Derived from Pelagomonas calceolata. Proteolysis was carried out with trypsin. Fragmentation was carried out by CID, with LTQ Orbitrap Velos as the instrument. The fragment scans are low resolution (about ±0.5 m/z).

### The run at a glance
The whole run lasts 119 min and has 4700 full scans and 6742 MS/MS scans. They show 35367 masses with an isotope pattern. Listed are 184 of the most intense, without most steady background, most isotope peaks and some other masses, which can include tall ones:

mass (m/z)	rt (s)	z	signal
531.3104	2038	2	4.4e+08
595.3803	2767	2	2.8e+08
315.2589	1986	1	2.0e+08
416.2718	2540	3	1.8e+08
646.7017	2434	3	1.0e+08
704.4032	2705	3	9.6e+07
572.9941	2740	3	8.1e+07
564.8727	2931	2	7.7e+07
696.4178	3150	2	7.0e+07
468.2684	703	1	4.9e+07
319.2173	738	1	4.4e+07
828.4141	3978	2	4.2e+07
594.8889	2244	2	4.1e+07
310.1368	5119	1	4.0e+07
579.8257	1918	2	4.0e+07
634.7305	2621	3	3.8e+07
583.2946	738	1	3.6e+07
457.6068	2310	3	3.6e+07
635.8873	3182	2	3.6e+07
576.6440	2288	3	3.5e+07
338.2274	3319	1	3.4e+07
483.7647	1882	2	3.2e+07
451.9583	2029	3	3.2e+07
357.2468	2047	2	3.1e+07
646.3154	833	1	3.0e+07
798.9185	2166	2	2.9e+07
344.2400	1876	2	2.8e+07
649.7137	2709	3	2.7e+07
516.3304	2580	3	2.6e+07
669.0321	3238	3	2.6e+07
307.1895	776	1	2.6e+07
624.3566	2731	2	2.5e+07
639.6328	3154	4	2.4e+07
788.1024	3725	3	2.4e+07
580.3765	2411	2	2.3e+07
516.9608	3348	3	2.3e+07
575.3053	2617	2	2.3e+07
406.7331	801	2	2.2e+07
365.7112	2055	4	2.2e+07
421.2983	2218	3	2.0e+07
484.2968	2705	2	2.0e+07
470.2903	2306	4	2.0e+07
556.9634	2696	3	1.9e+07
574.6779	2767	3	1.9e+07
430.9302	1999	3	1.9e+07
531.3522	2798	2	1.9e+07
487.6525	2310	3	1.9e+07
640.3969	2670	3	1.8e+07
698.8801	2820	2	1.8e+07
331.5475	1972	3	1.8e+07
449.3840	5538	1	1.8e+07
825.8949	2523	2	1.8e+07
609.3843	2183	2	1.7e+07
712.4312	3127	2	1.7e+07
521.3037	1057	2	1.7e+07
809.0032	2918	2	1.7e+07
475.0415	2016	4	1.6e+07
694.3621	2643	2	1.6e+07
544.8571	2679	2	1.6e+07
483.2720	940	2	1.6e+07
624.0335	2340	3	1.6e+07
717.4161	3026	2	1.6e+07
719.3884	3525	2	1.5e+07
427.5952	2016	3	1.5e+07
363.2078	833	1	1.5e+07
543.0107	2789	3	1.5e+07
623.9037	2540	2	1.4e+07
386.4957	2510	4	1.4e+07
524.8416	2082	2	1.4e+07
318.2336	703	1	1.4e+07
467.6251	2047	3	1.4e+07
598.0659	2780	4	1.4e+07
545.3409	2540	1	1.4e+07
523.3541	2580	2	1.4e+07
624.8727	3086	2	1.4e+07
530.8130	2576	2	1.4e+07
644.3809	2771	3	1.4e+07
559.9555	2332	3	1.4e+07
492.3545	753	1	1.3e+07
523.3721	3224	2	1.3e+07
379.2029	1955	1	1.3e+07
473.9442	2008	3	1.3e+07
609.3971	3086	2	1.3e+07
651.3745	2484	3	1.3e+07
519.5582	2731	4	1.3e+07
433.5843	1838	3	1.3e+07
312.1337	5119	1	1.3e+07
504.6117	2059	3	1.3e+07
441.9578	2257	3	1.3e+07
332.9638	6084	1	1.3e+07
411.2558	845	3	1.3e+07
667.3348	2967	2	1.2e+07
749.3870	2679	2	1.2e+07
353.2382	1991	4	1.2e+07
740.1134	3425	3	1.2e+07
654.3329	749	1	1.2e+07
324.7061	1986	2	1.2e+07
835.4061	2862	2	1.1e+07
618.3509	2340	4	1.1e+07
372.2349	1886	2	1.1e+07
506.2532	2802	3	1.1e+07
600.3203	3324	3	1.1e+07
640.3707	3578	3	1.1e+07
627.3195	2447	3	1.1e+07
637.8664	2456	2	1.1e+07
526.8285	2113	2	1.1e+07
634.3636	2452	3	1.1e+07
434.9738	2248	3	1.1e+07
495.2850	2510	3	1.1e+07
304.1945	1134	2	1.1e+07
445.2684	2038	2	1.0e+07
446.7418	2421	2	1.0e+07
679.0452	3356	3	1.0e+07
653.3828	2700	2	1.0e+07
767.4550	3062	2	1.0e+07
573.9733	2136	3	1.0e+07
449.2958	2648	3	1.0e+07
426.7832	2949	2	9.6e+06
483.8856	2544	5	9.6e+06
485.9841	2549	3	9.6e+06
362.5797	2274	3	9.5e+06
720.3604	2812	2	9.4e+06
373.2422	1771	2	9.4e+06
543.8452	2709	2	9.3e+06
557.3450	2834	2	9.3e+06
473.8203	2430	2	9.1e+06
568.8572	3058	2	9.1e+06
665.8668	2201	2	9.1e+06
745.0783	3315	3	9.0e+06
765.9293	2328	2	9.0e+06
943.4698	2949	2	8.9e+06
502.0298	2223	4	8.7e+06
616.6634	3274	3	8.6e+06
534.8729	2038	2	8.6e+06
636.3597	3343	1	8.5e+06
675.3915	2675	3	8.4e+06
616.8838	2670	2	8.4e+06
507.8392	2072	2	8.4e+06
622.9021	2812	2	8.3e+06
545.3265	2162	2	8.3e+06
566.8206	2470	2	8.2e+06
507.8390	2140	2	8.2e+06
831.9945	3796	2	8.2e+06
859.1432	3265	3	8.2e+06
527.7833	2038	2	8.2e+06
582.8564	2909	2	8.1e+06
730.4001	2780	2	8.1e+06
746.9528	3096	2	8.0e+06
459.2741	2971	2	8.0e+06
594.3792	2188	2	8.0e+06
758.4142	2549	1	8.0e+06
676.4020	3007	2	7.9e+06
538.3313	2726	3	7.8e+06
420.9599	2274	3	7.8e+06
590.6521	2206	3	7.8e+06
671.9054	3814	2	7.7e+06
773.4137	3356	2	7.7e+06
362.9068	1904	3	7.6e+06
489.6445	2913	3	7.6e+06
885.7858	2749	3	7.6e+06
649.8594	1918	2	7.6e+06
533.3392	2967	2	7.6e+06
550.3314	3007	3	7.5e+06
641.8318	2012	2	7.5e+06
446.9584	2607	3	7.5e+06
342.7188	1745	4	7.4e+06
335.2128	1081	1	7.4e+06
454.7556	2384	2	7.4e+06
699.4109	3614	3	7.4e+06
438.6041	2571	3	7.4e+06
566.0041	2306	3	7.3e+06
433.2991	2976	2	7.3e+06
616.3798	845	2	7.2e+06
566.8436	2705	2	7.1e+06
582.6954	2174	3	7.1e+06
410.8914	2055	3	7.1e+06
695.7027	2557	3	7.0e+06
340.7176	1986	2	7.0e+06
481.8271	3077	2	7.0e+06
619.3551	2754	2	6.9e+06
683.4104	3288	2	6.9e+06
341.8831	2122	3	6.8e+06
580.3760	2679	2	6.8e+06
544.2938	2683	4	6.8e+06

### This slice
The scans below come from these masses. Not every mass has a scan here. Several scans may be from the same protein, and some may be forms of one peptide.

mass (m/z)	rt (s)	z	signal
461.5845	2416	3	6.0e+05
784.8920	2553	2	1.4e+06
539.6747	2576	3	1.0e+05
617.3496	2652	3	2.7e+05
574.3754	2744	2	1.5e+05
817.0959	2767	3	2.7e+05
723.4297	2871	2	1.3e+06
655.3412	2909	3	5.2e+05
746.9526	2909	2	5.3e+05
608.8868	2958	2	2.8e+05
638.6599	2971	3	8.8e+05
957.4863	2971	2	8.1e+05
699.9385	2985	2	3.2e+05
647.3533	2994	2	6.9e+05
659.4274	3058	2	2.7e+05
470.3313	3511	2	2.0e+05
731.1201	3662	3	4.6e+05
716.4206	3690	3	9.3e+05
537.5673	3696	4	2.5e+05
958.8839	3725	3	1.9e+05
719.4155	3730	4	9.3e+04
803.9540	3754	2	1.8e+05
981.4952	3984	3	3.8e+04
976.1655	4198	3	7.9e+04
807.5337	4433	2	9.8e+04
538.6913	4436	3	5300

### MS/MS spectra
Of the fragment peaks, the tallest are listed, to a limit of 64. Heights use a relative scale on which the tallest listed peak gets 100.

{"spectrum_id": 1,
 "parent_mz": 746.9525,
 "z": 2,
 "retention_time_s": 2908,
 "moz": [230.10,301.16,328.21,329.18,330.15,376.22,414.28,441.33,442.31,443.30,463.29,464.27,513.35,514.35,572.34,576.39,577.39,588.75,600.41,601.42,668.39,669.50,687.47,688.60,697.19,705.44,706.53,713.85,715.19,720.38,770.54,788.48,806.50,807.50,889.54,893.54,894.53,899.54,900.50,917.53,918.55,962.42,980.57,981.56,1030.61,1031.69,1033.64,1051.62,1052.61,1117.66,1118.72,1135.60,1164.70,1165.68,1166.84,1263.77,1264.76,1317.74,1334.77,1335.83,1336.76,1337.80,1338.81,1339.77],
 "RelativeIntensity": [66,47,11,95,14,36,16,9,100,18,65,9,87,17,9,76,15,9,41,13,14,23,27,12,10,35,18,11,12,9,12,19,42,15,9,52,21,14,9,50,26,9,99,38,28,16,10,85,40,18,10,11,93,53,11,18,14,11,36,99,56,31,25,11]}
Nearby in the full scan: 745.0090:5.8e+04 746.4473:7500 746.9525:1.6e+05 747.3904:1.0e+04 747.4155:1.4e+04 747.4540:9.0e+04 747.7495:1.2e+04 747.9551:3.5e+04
Ion assignments:
376.22	y1
463.29	y2
576.39	y3
705.44	y4
806.50	y5
893.54	y6
980.57	y7
1051.62	y8
1164.70	y9
329.18	b1
442.31	b2
513.35	b3
600.41	b4
687.47	b5
788.48	b6
917.53	b7
1030.61	b8
1117.66	b9
669.50	b5-18
770.54	b6-18
899.54	b7-18
301.16	a1
414.28	a2
572.34	a4
889.54	a7
443.30	b2+i
464.27	y2+i
514.35	b3+i
577.39	y3+i
601.42	b4+i
688.60	b5+i
706.53	y4+i
807.50	y5+i
894.53	y6+i
900.50	b7-18+i
918.55	b7+i
981.56	y7+i
1031.69	b8+i
1052.61	y8+i
1118.72	b9+i
1165.68	y9+i
Call: [TMT6plex]-VLASSTELSK[TMT6plex]
Assignment confidence: firm, 99%
Protein: Amine oxidase domain-containing protein (PECAL_1P01930, A0A8J2WD45)

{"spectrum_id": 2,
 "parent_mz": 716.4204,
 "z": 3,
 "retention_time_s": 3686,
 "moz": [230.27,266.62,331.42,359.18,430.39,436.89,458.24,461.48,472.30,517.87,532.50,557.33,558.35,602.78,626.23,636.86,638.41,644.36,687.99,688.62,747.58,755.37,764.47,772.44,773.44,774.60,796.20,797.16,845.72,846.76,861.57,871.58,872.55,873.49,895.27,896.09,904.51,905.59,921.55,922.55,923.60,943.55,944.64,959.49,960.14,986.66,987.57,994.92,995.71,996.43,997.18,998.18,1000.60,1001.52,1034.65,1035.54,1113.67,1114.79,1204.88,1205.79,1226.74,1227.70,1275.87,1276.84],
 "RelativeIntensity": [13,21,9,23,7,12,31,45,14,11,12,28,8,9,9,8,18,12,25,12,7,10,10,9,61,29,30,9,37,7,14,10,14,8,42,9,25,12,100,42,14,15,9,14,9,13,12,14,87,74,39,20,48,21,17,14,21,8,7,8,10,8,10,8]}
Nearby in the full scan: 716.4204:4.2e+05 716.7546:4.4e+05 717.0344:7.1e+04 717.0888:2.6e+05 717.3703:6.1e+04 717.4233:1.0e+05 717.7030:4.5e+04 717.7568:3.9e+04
Ion assignments:
532.50	y2
331.42	y3^2
921.55	y5
461.48	y5^2
1034.65	y6
517.87	y6^2
1204.88	y8
602.78	y8^2
1275.87	y9
638.41	y9^2
687.99	y10^2
796.20	y12^2
845.72	y13^2
895.27	y14^2
359.18	b1
458.24	b2
557.33	b3
644.36	b4
773.44	b5
872.55	b6
943.55	b7
472.30	b7^2
1000.60	b8
1113.67	b9
1226.74	b10
904.51	y5-17
755.37	b5-18
430.39	a2
558.35	b3+i
774.60	b5+i
873.49	b6+i
905.59	y5-17+i
922.55	y5+i
944.64	b7+i
1001.52	b8+i
1035.54	y6+i
1114.79	b9+i
1227.70	b10+i
1276.84	y9+i
Call: [TMT6plex]-EVVSEVAGLLPYEK[TMT6plex]R
Assignment confidence: firm, 99%
Protein: 60S ribosomal protein L36 (PECAL_3P20040, A0A8J2SPW6)

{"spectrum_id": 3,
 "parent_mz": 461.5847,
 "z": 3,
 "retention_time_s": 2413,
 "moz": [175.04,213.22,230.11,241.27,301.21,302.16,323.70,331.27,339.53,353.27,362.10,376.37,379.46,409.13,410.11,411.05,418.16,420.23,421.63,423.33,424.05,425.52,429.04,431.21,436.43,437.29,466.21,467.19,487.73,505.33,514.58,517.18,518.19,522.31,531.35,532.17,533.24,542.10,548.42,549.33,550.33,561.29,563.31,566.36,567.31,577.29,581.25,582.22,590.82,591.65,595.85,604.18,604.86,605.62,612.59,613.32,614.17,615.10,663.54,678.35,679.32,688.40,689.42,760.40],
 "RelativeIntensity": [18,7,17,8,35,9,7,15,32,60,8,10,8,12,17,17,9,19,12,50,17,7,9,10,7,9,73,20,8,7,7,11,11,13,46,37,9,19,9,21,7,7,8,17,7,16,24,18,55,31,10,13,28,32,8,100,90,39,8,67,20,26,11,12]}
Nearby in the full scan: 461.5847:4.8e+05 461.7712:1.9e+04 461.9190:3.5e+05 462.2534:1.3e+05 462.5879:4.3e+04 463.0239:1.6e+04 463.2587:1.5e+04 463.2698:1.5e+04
Ion assignments:
175.04	y1
409.13	y3
466.21	y4
581.25	y5
678.35	y6
339.53	y6^2
418.16	y7^2
542.10	y9^2
301.21	b1
549.33	b3
353.27	b4^2
487.73	b7^2
604.86	b9^2
688.40	b4-17
522.31	b8-18^2
595.85	b9-18^2
420.23	a2
531.35	b8^2 or b3-18
467.19	y4+i
550.33	b3+i
679.32	y6+i
689.42	b4-17+i
Call: [TMT6plex]-AFTRPDGSFR
Assignment confidence: good, 95%
Protein: ER membrane protein complex subunit 7 beta-sandwich domain-containing protein (PECAL_4P15620, A0A8J2X121)

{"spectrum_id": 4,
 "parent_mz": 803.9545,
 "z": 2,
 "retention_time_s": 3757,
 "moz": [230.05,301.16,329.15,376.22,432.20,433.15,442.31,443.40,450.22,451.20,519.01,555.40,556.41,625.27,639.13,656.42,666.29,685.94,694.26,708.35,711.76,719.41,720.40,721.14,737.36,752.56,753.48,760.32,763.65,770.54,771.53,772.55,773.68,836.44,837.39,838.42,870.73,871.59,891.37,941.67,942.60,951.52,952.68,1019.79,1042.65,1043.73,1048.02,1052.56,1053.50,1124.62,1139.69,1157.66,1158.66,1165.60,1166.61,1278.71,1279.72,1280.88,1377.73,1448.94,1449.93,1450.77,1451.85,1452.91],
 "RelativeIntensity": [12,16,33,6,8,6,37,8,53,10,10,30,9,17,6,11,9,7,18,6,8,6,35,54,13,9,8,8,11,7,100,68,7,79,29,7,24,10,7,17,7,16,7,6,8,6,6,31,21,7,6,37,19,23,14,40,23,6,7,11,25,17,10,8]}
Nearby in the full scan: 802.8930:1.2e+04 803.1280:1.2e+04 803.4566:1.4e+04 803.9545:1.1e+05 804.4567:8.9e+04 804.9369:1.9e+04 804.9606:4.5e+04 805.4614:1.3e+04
Ion assignments:
450.22	y3
666.29	y5
737.36	y6
836.44	y7
951.52	y8
1052.56	y9
1165.60	y10
1278.71	y11
329.15	b1
442.31	b2
555.40	b3
656.42	b4
771.53	b5
941.67	b7
1042.65	b8
1157.66	b9
432.20	y3-18
719.41	y6-18
1139.69	b9-18
301.16	a1
443.40	b2+i
451.20	y3+i
556.41	b3+i
837.39	y7+i
942.60	b7+i
952.68	y8+i
1043.73	b8+i
1053.50	y9+i
1158.66	b9+i
1166.61	y10+i
1279.72	y11+i
Call: [TMT6plex]-VLLTDVATDQFR
Assignment confidence: firm, 99%
Protein: Uncharacterized protein (PECAL_3P13050, A0A8J2X291)

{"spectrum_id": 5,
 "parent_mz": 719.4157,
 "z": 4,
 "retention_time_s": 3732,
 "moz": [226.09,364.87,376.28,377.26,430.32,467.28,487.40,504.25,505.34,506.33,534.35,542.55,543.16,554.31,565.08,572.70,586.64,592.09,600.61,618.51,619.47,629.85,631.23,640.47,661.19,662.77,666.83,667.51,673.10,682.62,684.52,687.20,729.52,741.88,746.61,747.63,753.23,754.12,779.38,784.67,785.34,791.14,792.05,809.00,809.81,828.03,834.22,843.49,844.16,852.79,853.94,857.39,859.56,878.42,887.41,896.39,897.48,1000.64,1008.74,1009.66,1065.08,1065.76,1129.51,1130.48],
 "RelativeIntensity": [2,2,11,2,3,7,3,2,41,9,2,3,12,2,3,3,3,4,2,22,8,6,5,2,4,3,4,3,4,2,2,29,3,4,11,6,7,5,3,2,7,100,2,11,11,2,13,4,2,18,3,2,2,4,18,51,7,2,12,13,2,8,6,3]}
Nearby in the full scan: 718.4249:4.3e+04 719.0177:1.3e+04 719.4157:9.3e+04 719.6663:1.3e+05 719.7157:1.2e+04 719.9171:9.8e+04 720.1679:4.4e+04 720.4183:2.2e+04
Ion assignments:
376.28	y1
505.34	y2
618.51	y3
746.61	y4
859.56	y5
543.16	y7^2
809.81	y12^2
687.20	b8^2
809.00	b10^2
852.79	b11^2
896.39	b12^2
1008.74	b14^2
487.40	y2-18
729.52	y4-17
887.41	b12-18^2 or b12-17^2
377.26	y1+i
506.33	y2+i
619.47	y3+i
747.63	y4+i
Call: [TMT6plex]-VVTLEK[TMT6plex]EDPFSSPQLQLEK[TMT6plex]
Assignment confidence: firm, 99%
Protein: Uncharacterized protein (PCAL00307_LOCUS562, A0A7S3ZJF0)

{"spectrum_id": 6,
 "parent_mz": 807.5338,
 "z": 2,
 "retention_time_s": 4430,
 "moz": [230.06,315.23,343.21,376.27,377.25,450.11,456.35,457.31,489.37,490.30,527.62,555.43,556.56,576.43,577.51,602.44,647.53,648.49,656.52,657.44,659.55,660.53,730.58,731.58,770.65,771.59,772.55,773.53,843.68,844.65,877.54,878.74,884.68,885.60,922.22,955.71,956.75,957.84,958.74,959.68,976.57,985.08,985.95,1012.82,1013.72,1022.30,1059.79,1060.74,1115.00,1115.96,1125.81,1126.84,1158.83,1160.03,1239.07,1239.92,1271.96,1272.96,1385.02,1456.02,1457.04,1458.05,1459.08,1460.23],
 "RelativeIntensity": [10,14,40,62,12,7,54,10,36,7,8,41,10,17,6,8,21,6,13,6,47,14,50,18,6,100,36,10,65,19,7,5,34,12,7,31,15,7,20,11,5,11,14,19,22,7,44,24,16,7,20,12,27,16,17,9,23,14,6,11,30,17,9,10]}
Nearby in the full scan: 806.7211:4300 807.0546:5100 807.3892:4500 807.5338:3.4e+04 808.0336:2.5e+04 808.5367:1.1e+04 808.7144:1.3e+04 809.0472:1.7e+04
Ion assignments:
376.27	y1
489.37	y2
602.44	y3
659.55	y4
730.58	y5
843.68	y6
958.74	y7
1059.79	y8
1158.83	y9
1271.96	y10
343.21	b1
456.35	b2
555.43	b3
656.52	b4
771.59	b5
884.68	b6
955.71	b7
1012.82	b8
1125.81	b9
315.23	a1
527.62	a3
377.25	y1+i
457.31	b2+i
490.30	y2+i
556.56	b3+i
657.44	b4+i
660.53	y4+i
731.58	y5+i
772.55	b5+i
844.65	y6+i
885.60	b6+i
956.75	b7+i
959.68	y7+i
1060.74	y8+i
1126.84	b9+i
1272.96	y10+i
Call: [TMT6plex]-LLVTDIAGLIK[TMT6plex]
Assignment confidence: firm, 99%
Protein: Obg-like ATPase homolog (PCAL00307_LOCUS517, A0A7S4E208)

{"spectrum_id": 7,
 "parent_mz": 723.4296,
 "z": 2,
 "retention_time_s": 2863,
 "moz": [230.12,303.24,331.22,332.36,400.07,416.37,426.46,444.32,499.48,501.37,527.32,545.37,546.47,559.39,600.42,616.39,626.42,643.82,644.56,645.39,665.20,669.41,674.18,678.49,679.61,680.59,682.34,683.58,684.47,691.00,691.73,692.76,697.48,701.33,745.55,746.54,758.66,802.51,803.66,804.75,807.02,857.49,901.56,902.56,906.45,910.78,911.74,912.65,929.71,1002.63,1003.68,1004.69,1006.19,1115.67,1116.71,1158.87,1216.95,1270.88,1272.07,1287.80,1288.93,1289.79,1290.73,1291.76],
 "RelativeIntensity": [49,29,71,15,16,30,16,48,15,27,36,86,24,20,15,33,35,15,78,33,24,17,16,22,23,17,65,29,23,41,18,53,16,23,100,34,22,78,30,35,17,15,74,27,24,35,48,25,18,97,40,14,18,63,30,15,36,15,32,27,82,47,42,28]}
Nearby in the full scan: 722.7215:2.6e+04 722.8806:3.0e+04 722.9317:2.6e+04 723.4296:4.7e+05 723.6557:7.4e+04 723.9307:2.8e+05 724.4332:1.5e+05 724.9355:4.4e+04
Ion assignments:
701.33	y7
802.51	y8
901.56	y9
1002.63	y10
1115.67	y11
331.22	b1
444.32	b2
545.37	b3
644.56	b4
745.55	b5
929.71	b7
426.46	b2-18
527.32	b3-18
626.42	b4-18
303.24	a1
416.37	a2 or y4
546.47	b3+i
645.39	b4+i
746.54	b5+i
803.66	y8+i
902.56	y9+i
1003.68	y10+i
1116.71	y11+i
Call: [TMT6plex]-TLTVTPSTAGLR
Assignment confidence: firm, 99%
Protein: Uncharacterized protein (PECAL_4P28050, A0A8J2SYJ8)

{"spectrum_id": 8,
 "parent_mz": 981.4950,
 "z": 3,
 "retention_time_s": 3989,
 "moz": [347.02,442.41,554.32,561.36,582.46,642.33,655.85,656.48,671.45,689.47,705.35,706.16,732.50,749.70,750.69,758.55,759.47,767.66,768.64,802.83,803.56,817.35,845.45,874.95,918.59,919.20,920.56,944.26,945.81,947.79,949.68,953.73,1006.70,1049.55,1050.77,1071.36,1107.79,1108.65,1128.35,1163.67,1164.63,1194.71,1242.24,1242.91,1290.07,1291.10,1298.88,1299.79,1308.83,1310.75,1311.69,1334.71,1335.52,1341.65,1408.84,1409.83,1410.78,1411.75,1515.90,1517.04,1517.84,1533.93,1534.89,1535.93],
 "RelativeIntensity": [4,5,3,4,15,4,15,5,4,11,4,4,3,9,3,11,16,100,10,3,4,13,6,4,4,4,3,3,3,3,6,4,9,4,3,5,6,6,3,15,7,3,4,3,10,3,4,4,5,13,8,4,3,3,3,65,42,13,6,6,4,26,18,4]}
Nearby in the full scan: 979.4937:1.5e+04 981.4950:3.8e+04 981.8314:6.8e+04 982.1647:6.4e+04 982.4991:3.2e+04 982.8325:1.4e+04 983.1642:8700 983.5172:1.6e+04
Ion assignments:
561.36	y5
689.47	y6
949.68	y8
1006.70	y9
1107.79	y10
1194.71	y11
1308.83	y12
1533.93	y14
767.66	y14^2
817.35	y15^2
947.79	y18^2
920.56	b6
1049.55	b7
1163.67	b9
582.46	b9^2
1310.75	b10
655.85	b10^2
1409.83	b11
874.95	b14^2
918.59	b15^2
1071.36	b18^2
1298.88	b22^2
671.45	y6-18
1515.90	y14-18
758.55	y14-18^2
1290.07	b22-18^2
1164.63	b9+i
1311.69	b10+i
1410.78	b11+i
1517.04	y14-18+i
1534.89	y14+i
Call: [TMT6plex]-LVSM[Oxidation]DEEGGFVPQNSTGFIQTLATR
Assignment confidence: firm, 99%
Protein: argininosuccinate synthase (PECAL_5P06610, A0A8J2X5I8)

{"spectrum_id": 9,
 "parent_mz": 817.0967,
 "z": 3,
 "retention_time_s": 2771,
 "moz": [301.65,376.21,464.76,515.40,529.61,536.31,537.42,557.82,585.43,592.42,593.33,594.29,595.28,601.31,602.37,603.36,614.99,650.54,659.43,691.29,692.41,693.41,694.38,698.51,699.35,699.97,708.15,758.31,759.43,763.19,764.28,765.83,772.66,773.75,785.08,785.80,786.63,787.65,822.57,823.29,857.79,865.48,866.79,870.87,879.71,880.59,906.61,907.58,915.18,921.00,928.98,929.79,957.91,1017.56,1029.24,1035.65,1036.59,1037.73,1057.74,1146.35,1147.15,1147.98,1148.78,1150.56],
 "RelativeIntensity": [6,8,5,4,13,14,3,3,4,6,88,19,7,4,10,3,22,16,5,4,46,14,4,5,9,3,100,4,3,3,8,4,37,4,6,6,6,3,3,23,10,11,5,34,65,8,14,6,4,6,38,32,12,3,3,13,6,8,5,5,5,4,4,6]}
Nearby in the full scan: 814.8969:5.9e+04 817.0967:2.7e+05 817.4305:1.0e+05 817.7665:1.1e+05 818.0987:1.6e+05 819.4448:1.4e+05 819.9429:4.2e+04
Ion assignments:
376.21	y1
536.31	y2
593.33	y3
692.41	y4
906.61	y6
1035.65	y7
1150.56	y8
602.37	b3
464.76	b6^2
1057.74	b7
529.61	b7^2
557.82	b8^2
614.99	b9^2
650.54	b10^2
708.15	b11^2
772.66	b12^2
823.29	b13^2
879.71	b14^2
928.98	b15^2
957.91	b16^2
1037.73	b17^2
1017.56	y7-18
585.43	b3-17
699.35	b11-17^2 or b11-18^2
537.42	y2+i
594.29	y3+i
603.36	b3+i
693.41	y4+i
907.58	y6+i
1036.59	y7+i
Call: [TMT6plex]-TRDIVNEGNADETLVGC[Carbamidomethyl]K[TMT6plex]
Assignment confidence: firm, 99%
Protein: 3-isopropylmalate dehydrogenase (PECAL_3P09430, A0A8J2SN30)

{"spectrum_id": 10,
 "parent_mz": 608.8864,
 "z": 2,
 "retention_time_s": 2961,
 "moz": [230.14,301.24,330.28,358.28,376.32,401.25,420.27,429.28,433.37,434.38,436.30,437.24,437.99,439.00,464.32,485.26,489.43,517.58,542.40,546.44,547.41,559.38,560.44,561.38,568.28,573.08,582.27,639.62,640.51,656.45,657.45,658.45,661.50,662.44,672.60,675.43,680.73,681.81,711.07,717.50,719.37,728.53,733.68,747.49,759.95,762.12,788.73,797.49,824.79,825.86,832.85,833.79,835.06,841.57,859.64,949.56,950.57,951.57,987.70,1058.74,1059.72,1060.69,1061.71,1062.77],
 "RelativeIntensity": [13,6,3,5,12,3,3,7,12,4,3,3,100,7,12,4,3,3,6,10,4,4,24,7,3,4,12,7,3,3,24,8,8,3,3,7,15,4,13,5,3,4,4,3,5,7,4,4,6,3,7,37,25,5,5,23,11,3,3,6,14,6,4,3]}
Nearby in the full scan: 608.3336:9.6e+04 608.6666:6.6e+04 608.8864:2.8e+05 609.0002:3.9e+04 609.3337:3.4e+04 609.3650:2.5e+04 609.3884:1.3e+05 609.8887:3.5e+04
Ion assignments:
376.32	y1
489.43	y2
560.44	y3
675.43	y4
859.64	y6
429.28	b3
657.45	b5
728.53	b6
330.28	a2
401.25	a3
561.38	y3+i
Call: [TMT6plex]-GAALDALK[TMT6plex]
Assignment confidence: firm, 98%
Protein: Uncharacterized protein (PCAL00307_LOCUS5197, A0A7S3ZPY6)

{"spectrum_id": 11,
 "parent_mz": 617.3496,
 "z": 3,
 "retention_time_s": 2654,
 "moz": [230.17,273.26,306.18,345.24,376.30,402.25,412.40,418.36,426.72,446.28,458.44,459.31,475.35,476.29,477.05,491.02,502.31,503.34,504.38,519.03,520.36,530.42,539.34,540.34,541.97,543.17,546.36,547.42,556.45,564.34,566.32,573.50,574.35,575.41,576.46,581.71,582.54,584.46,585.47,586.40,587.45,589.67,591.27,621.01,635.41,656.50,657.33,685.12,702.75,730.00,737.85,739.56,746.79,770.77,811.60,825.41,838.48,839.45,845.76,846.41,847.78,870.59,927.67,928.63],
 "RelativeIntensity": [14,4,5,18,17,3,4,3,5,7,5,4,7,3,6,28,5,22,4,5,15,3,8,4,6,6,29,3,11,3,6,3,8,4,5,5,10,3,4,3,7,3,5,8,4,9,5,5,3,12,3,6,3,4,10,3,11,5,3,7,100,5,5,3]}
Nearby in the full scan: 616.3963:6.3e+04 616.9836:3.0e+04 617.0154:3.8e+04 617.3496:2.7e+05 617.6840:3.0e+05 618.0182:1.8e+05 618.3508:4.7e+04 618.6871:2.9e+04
Ion assignments:
376.30	y1
539.34	y2
739.56	y4
870.59	y5
491.02	b4^2
556.45	b5^2
656.50	b7^2
540.34	y2+i
Call: [TMT6plex]-YK[TMT6plex]TEMEAYK[TMT6plex]
Assignment confidence: firm, 98%
Protein: FACT complex subunit SSRP1 (PECAL_5P11250, A0A8J2WQK6)

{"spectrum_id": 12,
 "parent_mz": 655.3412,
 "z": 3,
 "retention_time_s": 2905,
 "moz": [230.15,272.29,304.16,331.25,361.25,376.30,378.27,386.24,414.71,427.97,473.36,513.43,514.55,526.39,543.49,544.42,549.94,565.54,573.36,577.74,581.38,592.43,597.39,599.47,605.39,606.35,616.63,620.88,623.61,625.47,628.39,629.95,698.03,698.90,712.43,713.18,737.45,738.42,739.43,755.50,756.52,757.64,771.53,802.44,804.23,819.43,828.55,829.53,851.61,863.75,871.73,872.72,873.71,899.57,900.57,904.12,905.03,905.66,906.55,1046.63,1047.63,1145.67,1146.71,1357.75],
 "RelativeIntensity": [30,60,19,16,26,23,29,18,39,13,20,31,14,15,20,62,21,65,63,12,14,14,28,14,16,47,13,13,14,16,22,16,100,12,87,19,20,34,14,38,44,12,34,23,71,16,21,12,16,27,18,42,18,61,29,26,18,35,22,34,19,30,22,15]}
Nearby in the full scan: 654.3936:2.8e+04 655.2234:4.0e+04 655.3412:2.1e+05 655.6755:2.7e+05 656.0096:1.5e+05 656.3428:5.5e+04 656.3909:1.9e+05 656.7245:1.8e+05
Ion assignments: nothing assigned
Call: unidentified

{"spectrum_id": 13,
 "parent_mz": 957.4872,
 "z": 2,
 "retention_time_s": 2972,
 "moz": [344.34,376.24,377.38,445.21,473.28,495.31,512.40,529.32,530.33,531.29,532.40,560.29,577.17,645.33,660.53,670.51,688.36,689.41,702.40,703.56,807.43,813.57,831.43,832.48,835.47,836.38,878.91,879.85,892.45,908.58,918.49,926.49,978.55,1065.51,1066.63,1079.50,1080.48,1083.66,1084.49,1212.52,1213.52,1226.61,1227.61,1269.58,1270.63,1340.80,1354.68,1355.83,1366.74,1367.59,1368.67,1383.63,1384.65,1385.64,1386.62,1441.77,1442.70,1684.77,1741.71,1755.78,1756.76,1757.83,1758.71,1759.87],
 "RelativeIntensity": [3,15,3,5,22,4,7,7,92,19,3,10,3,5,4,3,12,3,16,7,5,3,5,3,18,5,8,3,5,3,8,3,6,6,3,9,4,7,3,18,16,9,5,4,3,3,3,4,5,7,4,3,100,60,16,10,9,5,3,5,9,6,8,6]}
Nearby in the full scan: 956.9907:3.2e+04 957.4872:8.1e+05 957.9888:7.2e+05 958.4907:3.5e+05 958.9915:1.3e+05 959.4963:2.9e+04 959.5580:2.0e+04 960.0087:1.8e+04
Ion assignments:
376.24	y1
530.33	y3
645.33	y4
702.40	y5
831.43	y6
978.55	y7
1079.50	y8
1226.61	y9
1354.68	y10
1441.77	y11
344.34	b1
560.29	b3
688.36	b4
835.47	b5
1083.66	b7
1212.52	b8
1269.58	b9
1384.65	b10
512.40	y3-18
813.57	y6-18
918.49	b6-18
1065.51	b7-18
1366.74	b10-18
1367.59	b10-17
445.21	a2
807.43	a5
473.28	b2 or y2
377.38	y1+i
531.29	y3+i
689.41	b4+i
703.56	y5+i
832.48	y6+i
836.38	b5+i
1080.48	y8+i
1084.49	b7+i
1213.52	b8+i
1227.61	y9+i
1270.63	b9+i
1368.67	b10-17+i
1385.64	b10+i
1442.70	y11+i
Call: [TMT6plex]-NESQFTFEGDGPK[TMT6plex]
Assignment confidence: firm, 98%
Protein: Nuclear transport factor 2 (PCAL00307_LOCUS18598, A0A6S8XNK5)

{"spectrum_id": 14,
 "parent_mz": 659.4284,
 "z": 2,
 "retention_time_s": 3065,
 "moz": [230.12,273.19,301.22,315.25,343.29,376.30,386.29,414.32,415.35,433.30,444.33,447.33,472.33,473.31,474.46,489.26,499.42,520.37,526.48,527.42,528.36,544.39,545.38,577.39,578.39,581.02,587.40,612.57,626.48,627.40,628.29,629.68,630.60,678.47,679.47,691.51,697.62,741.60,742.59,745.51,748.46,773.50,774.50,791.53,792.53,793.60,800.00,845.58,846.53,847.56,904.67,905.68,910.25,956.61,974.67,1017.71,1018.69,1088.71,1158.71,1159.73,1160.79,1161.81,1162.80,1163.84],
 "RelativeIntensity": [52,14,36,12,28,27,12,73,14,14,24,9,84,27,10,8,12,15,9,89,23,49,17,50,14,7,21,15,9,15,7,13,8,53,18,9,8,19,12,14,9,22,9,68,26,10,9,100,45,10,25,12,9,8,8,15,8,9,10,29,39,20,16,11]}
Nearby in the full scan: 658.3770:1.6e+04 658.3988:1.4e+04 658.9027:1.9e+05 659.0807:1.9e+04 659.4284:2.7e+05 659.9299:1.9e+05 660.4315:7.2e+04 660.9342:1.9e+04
Ion assignments:
376.30	y1
433.30	y2
520.37	y3
577.39	y4
678.47	y5
791.53	y6
904.67	y7
1017.71	y8
301.22	b1
414.32	b2
527.42	b3
741.60	b5
773.50	y6-18
273.19	a1
386.29	a2
499.42	a3
528.36	b3+i
578.39	y4+i
679.47	y5+i
742.59	b5+i
792.53	y6+i
905.68	y7+i
1018.69	y8+i
Call: [TMT6plex]-ALILTGSGK[TMT6plex]
Assignment confidence: firm, 99%
Protein: 3-hydroxyisobutyryl-CoA hydrolase (PCAL00307_LOCUS22680, A0A7S4A8S7)

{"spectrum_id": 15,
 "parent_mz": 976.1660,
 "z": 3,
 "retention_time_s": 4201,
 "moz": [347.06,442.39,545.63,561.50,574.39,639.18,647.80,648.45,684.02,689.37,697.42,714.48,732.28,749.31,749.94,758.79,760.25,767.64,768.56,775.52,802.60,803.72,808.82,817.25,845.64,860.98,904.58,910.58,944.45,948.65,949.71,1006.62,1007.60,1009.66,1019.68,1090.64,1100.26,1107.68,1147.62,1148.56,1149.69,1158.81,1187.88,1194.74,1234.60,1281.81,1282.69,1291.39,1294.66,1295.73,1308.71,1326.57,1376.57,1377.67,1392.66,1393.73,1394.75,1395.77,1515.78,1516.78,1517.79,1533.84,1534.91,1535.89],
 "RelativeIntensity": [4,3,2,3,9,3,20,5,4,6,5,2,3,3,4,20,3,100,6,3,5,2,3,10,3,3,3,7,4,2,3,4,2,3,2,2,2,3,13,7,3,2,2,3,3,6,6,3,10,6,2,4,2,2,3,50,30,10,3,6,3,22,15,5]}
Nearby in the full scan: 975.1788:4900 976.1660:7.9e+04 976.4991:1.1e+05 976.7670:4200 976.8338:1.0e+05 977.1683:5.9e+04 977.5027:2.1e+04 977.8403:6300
Compared with scan 8, the neutral mass is about 15.99 Da lighter. The peaks in common include scan 8's y8, y9, y10, y11, y12, y14, y14^2 and y15^2. Moved by the same mass, divided by the ion's charge: that scan's b6 to 904.58, b9 to 1147.62, b9^2 to 574.39, b10 to 1294.66, b10^2 to 647.80.
Ion assignments:
561.50	y5
689.37	y6
802.60	y7
949.71	y8
1006.62	y9
1107.68	y10
1194.74	y11
1308.71	y12
1533.84	y14
767.64	y14^2
817.25	y15^2
442.39	b2
775.52	b5
904.58	b6
1147.62	b9
574.39	b9^2
1294.66	b10
647.80	b10^2
1393.73	b11
1516.78	y14-17
758.79	y14-18^2 or y14-17^2
803.72	y7+i
1007.60	y9+i
1148.56	b9+i
1295.73	b10+i
1394.75	b11+i
1517.79	y14-17+i
1534.91	y14+i
Call: [TMT6plex]-LVSMDEEGGFVPQNSTGFIQTLATR
Assignment confidence: firm, 99%
Protein: argininosuccinate synthase (PECAL_5P06610, A0A8J2X5I8)

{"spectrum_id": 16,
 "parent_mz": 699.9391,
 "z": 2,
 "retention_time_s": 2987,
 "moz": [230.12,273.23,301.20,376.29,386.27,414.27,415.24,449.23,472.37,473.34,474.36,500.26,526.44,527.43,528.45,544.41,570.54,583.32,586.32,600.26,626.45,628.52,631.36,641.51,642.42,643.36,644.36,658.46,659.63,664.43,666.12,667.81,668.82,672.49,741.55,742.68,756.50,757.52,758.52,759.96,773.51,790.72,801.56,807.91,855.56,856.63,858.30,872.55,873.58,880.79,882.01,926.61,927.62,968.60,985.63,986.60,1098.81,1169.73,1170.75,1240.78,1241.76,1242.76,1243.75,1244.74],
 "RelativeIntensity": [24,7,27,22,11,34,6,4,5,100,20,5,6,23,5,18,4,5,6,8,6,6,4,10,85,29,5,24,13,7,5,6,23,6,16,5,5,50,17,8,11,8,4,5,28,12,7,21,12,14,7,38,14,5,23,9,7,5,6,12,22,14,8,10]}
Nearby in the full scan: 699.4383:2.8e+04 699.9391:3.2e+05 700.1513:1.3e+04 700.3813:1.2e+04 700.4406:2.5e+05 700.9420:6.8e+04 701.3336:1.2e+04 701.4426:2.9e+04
Ion assignments:
376.29	y1
473.34	y2
544.41	y3
658.46	y4
757.52	y5
872.55	y6
985.63	y7
1098.81	y8
301.20	b1
414.27	b2
527.43	b3
642.42	b4
741.55	b5
855.56	b6
926.61	b7
526.44	y3-18
641.51	y4-17
968.60	y7-17
273.23	a1
386.27	a2
415.24	b2+i
474.36	y2+i
528.45	b3+i
643.36	b4+i
659.63	y4+i
742.68	b5+i
758.52	y5+i
856.63	b6+i
873.58	y6+i
927.62	b7+i
986.60	y7+i
Call: [TMT6plex]-AIIDVNAPK[TMT6plex]
Assignment confidence: firm, 99%
Protein: Uncharacterized protein (PECAL_3P13050, A0A8J2X291)

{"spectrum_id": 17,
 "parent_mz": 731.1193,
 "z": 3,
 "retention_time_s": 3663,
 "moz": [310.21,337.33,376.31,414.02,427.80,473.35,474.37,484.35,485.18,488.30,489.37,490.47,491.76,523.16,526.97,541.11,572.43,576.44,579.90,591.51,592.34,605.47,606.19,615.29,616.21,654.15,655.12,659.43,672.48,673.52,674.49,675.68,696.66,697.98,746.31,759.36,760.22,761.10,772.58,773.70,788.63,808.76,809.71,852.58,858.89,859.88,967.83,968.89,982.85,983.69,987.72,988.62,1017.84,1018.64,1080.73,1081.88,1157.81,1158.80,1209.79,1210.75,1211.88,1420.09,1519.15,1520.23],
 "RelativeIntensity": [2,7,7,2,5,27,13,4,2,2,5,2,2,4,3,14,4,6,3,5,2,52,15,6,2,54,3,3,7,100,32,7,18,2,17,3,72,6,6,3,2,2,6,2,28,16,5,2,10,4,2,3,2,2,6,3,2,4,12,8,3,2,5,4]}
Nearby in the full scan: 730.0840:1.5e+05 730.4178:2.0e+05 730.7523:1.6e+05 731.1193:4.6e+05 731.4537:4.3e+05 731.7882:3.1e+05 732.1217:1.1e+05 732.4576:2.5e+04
Ion assignments:
376.31	y1
489.37	y2
576.44	y3
673.52	y4
337.33	y4^2
772.58	y5
982.85	y7
427.80	b5^2
484.35	b6^2
1080.73	b7
541.11	b7^2
1209.79	b8
605.47	b8^2
654.15	b9^2
760.22	b11^2
808.76	b12^2
490.47	y2+i
674.49	y4+i
773.70	y5+i
983.69	y7+i
1081.88	b7+i
1210.75	b8+i
Call: [TMT6plex]-LREPEIIEPLVPSIK[TMT6plex]
Assignment confidence: firm, 99%
Protein: Coatomer subunit beta (PCAL00307_LOCUS8483, A0A7S4E6E8)

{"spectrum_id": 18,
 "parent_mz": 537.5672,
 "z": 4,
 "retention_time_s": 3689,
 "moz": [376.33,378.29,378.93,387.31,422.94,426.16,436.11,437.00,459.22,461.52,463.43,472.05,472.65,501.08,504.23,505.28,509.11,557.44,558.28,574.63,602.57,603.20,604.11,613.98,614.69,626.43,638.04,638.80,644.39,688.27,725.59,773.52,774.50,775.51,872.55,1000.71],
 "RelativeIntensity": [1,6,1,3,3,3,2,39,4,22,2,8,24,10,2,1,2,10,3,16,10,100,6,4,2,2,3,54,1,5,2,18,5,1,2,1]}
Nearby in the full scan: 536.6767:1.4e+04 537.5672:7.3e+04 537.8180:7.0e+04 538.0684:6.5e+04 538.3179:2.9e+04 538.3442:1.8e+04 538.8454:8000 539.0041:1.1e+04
The same neutral mass as scan 2, at another charge and at about the same time. Shared peaks include that scan's b5, b6, b7^2, b8, y5^2, y8^2, y9^2 and y10^2.
Ion assignments:
461.52	y5^2
574.63	y7^2
603.20	y8^2
638.80	y9^2
426.16	y9^3
688.27	y10^2
459.22	y10^3
773.52	b5
872.55	b6
437.00	b6^2
472.65	b7^2
1000.71	b8
501.08	b8^2
613.98	b10^2
557.44	b3 or b9^2
774.50	b5+i
Call: [TMT6plex]-EVVSEVAGLLPYEK[TMT6plex]R
Assignment confidence: firm, 99%
Protein: 60S ribosomal protein L36 (PECAL_3P20040, A0A8J2SPW6)

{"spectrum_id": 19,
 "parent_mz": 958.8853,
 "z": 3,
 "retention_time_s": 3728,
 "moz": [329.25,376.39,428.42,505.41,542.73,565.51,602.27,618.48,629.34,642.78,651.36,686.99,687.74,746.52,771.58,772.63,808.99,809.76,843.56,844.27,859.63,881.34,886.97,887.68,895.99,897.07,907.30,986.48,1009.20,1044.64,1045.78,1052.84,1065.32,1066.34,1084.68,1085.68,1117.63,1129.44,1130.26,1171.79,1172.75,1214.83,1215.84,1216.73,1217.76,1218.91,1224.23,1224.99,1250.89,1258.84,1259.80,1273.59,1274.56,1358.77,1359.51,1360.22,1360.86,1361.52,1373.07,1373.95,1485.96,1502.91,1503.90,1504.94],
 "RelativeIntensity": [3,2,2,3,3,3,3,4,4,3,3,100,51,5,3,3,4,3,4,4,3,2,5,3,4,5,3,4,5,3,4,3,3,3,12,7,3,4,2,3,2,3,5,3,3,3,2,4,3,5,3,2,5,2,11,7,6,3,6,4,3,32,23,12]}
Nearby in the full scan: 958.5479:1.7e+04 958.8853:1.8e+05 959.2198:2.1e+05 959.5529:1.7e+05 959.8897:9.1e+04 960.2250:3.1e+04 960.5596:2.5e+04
Same neutral mass as scan 5, at another charge and at about the same time. Recurring here: scan 5's b8^2, b10^2, y1, y2, y3, y4 and y5.
Ion assignments:
376.39	y1
505.41	y2
618.48	y3
746.52	y4
859.63	y5
1084.68	y7
1171.79	y8
1258.84	y9
1502.91	y11
1052.84	y14^2
1224.23	y17^2
329.25	b1
428.42	b2
771.58	b5
686.99	b8^2
808.99	b10^2
1065.32	b15^2
1085.68	y7+i
1172.75	y8+i
1259.80	y9+i
1503.90	y11+i
Call: [TMT6plex]-VVTLEK[TMT6plex]EDPFSSPQLQLEK[TMT6plex]
Assignment confidence: firm, 99%
Protein: Uncharacterized protein (PCAL00307_LOCUS562, A0A7S3ZJF0)

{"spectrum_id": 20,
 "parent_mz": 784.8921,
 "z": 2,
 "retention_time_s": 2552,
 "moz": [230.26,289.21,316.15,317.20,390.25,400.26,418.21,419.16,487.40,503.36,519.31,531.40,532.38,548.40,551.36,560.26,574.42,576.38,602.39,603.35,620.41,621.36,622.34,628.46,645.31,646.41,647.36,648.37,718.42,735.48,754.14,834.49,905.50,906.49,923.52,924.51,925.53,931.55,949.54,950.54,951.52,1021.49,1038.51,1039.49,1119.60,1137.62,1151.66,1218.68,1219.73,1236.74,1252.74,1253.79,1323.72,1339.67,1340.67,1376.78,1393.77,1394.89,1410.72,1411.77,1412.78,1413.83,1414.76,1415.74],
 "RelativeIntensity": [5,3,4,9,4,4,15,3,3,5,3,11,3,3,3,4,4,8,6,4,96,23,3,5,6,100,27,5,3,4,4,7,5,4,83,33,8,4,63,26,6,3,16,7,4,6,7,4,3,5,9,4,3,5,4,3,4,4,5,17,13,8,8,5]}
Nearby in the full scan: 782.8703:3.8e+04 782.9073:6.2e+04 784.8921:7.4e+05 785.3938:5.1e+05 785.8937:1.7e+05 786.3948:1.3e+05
Ion assignments:
519.31	y5
620.41	y6
735.48	y7
923.52	y9
1038.51	y10
1151.66	y11
576.38	y11^2
1252.74	y12
317.20	b1
418.21	b2
531.40	b3
646.41	b4
834.49	b6
949.54	b7
1137.62	b9
1236.74	b10
1323.72	b11
316.15	y3-17
602.39	y6-18
718.42	y7-17
905.50	y9-18
1021.49	y10-17
400.26	b2-18
628.46	b4-18
931.55	b7-18
1119.60	b9-18
1218.68	b10-18
1376.78	b12-18
289.21	a1
390.25	a2
503.36	a3
419.16	b2+i
532.38	b3+i
621.36	y6+i
647.36	b4+i
924.51	y9+i
950.54	b7+i
1039.49	y10+i
1219.73	b10-18+i
1253.79	y12+i
Call: [TMT6plex]-STIDMGDTSVSAR
Assignment confidence: firm, 99%
Protein: argininosuccinate synthase (PECAL_5P06610, A0A8J2X5I8)

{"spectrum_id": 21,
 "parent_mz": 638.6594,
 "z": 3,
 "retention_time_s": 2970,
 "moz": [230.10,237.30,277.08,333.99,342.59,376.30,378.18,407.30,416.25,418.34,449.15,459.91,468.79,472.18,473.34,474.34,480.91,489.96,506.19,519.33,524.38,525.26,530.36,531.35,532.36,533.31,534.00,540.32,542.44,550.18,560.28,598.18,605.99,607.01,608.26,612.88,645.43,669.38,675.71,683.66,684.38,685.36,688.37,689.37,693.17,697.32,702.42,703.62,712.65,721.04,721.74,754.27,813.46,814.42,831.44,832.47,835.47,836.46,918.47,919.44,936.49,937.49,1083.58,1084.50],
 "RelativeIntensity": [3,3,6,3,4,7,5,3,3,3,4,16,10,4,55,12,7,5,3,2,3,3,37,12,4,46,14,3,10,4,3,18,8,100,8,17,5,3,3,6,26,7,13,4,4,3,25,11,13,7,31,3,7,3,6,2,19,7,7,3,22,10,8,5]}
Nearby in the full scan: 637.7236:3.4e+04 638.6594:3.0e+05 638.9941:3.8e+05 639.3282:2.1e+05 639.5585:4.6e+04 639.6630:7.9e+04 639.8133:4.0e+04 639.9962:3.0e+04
Same neutral mass as scan 13, in a different charge state and at about the same time. The peaks in common include that scan's b4, b5, b7, y1, y3, y4, y5 and y6.
Ion assignments:
376.30	y1
473.34	y2
530.36	y3
645.43	y4
702.42	y5
831.44	y6
416.25	y6^2
489.96	y7^2
540.32	y8^2
560.28	b3
688.37	b4
835.47	b5
936.49	b6
468.79	b6^2
1083.58	b7
542.44	b7^2
607.01	b8^2
813.46	y6-18
918.47	b6-18
459.91	b6-18^2
533.31	b7-18^2
721.74	y11^2 or b11^2
474.34	y2+i
531.35	y3+i
689.37	b4+i
832.47	y6+i
836.46	b5+i
937.49	b6+i
1084.50	b7+i
Call: [TMT6plex]-NESQFTFEGDGPK[TMT6plex]
Assignment confidence: firm, 99%
Protein: Nuclear transport factor 2 (PCAL00307_LOCUS18598, A0A6S8XNK5)

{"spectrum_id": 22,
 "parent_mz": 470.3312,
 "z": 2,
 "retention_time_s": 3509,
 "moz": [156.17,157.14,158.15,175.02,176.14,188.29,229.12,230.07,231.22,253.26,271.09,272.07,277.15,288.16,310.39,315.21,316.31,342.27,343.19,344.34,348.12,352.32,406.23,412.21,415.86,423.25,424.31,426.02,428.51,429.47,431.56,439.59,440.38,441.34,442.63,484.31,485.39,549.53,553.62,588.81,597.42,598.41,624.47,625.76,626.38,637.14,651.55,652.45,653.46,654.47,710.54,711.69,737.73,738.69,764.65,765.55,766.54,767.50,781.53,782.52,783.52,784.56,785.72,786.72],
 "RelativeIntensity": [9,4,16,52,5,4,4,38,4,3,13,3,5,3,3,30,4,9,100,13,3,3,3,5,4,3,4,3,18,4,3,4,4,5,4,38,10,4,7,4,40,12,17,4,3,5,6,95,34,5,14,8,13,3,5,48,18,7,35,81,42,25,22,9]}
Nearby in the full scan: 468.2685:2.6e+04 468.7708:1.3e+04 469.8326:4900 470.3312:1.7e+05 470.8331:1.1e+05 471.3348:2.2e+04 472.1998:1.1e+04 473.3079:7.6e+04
Ion assignments: nothing assigned
Call: no reliable match

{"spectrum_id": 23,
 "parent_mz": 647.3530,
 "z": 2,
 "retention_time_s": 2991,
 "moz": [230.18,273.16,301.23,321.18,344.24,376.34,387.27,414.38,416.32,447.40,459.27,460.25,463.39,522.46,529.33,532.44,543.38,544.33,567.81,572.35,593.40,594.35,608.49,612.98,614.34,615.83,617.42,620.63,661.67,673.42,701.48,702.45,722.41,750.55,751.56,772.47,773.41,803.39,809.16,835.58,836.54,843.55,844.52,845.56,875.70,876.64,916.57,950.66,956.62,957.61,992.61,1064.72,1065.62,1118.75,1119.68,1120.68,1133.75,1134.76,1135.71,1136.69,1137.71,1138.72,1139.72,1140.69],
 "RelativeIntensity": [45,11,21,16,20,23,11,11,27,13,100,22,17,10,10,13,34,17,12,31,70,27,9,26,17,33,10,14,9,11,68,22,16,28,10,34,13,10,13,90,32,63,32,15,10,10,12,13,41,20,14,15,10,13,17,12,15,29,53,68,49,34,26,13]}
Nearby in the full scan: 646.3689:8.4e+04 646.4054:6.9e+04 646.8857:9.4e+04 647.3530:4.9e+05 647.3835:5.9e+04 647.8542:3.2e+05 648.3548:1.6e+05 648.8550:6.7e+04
Ion assignments:
522.46	y4
593.40	y5
722.41	y6
835.58	y7
950.66	y8
344.24	b1
459.27	b2
572.35	b3
701.48	b4
772.47	b5
843.55	b6
956.62	b7
1119.68	b8
321.18	y2-17
673.42	a4
460.25	b2+i
594.35	y5+i
702.45	b4+i
773.41	b5+i
836.54	y7+i
844.52	b6+i
957.61	b7+i
1120.68	b8+i
Call: [TMT6plex]-NDLEAAIYR
Assignment confidence: firm, 99%
Protein: Uncharacterized protein (PECAL_4P28050, A0A8J2SYJ8)

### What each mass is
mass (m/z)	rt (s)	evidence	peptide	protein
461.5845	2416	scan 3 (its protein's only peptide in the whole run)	[TMT6plex]-AFTRPDGSFR	ER membrane protein complex subunit 7 beta-sandwich domain-containing protein (A0A8J2X121) (rests on one peptide)
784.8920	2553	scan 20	[TMT6plex]-STIDMGDTSVSAR	argininosuccinate synthase (A0A8J2X5I8)
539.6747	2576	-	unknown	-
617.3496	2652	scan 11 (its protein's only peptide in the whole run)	[TMT6plex]-YK[TMT6plex]TEMEAYK[TMT6plex]	FACT complex subunit SSRP1 (A0A8J2WQK6) (rests on one peptide)
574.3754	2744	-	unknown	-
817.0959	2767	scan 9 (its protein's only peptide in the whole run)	[TMT6plex]-TRDIVNEGNADETLVGC[Carbamidomethyl]K[TMT6plex]	3-isopropylmalate dehydrogenase (A0A8J2SN30) (rests on one peptide)
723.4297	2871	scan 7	[TMT6plex]-TLTVTPSTAGLR	Uncharacterized protein (A0A8J2SYJ8)
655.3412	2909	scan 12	unknown	-
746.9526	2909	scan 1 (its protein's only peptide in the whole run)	[TMT6plex]-VLASSTELSK[TMT6plex]	Amine oxidase domain-containing protein (A0A8J2WD45) (rests on one peptide)
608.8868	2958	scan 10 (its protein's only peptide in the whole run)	[TMT6plex]-GAALDALK[TMT6plex]	Uncharacterized protein (A0A7S3ZPY6) (rests on one peptide)
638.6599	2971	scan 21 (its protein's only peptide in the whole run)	[TMT6plex]-NESQFTFEGDGPK[TMT6plex]	Nuclear transport factor 2 (A0A6S8XNK5) (rests on one peptide)
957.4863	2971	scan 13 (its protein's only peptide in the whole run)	[TMT6plex]-NESQFTFEGDGPK[TMT6plex]	Nuclear transport factor 2 (A0A6S8XNK5) (rests on one peptide)
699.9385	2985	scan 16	[TMT6plex]-AIIDVNAPK[TMT6plex]	Uncharacterized protein (A0A8J2X291)
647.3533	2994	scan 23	[TMT6plex]-NDLEAAIYR	Uncharacterized protein (A0A8J2SYJ8)
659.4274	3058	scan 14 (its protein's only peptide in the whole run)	[TMT6plex]-ALILTGSGK[TMT6plex]	3-hydroxyisobutyryl-CoA hydrolase (A0A7S4A8S7) (rests on one peptide)
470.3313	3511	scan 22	unknown	-
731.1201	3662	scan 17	[TMT6plex]-LREPEIIEPLVPSIK[TMT6plex]	Coatomer subunit beta (A0A7S4E6E8)
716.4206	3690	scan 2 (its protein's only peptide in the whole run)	[TMT6plex]-EVVSEVAGLLPYEK[TMT6plex]R	60S ribosomal protein L36 (A0A8J2SPW6) (rests on one peptide)
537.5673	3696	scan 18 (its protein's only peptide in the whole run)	[TMT6plex]-EVVSEVAGLLPYEK[TMT6plex]R	60S ribosomal protein L36 (A0A8J2SPW6) (rests on one peptide)
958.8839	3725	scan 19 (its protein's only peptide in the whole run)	[TMT6plex]-VVTLEK[TMT6plex]EDPFSSPQLQLEK[TMT6plex]	Uncharacterized protein (A0A7S3ZJF0) (rests on one peptide)
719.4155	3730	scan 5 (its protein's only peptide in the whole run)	[TMT6plex]-VVTLEK[TMT6plex]EDPFSSPQLQLEK[TMT6plex]	Uncharacterized protein (A0A7S3ZJF0) (rests on one peptide)
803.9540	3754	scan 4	[TMT6plex]-VLLTDVATDQFR	Uncharacterized protein (A0A8J2X291)
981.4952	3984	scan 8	[TMT6plex]-LVSM[Oxidation]DEEGGFVPQNSTGFIQTLATR	argininosuccinate synthase (A0A8J2X5I8)
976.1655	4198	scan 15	[TMT6plex]-LVSMDEEGGFVPQNSTGFIQTLATR	argininosuccinate synthase (A0A8J2X5I8)
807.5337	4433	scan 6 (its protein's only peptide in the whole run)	[TMT6plex]-LLVTDIAGLIK[TMT6plex]	Obg-like ATPase homolog (A0A7S4E208) (rests on one peptide)
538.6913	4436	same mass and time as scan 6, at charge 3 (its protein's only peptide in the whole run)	[TMT6plex]-LLVTDIAGLIK[TMT6plex]	Obg-like ATPase homolog (A0A7S4E208) (rests on one peptide)

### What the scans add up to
- Scans 4 and 16: 2 peptides of Uncharacterized protein (PECAL_3P13050, A0A8J2X291). These scans cover residues 541-552 and 1934-1942 of its 4521 residues.
- Scans 7 and 23: 2 peptides of Uncharacterized protein (PECAL_4P28050, A0A8J2SYJ8). These scans cover residues 687-698 and 732-740 of its 948 residues.
- Scans 8, 15 and 20: 2 peptides of argininosuccinate synthase (PECAL_5P06610, A0A8J2X5I8). These scans cover residues 21-33 and 428-452 of its 463 residues.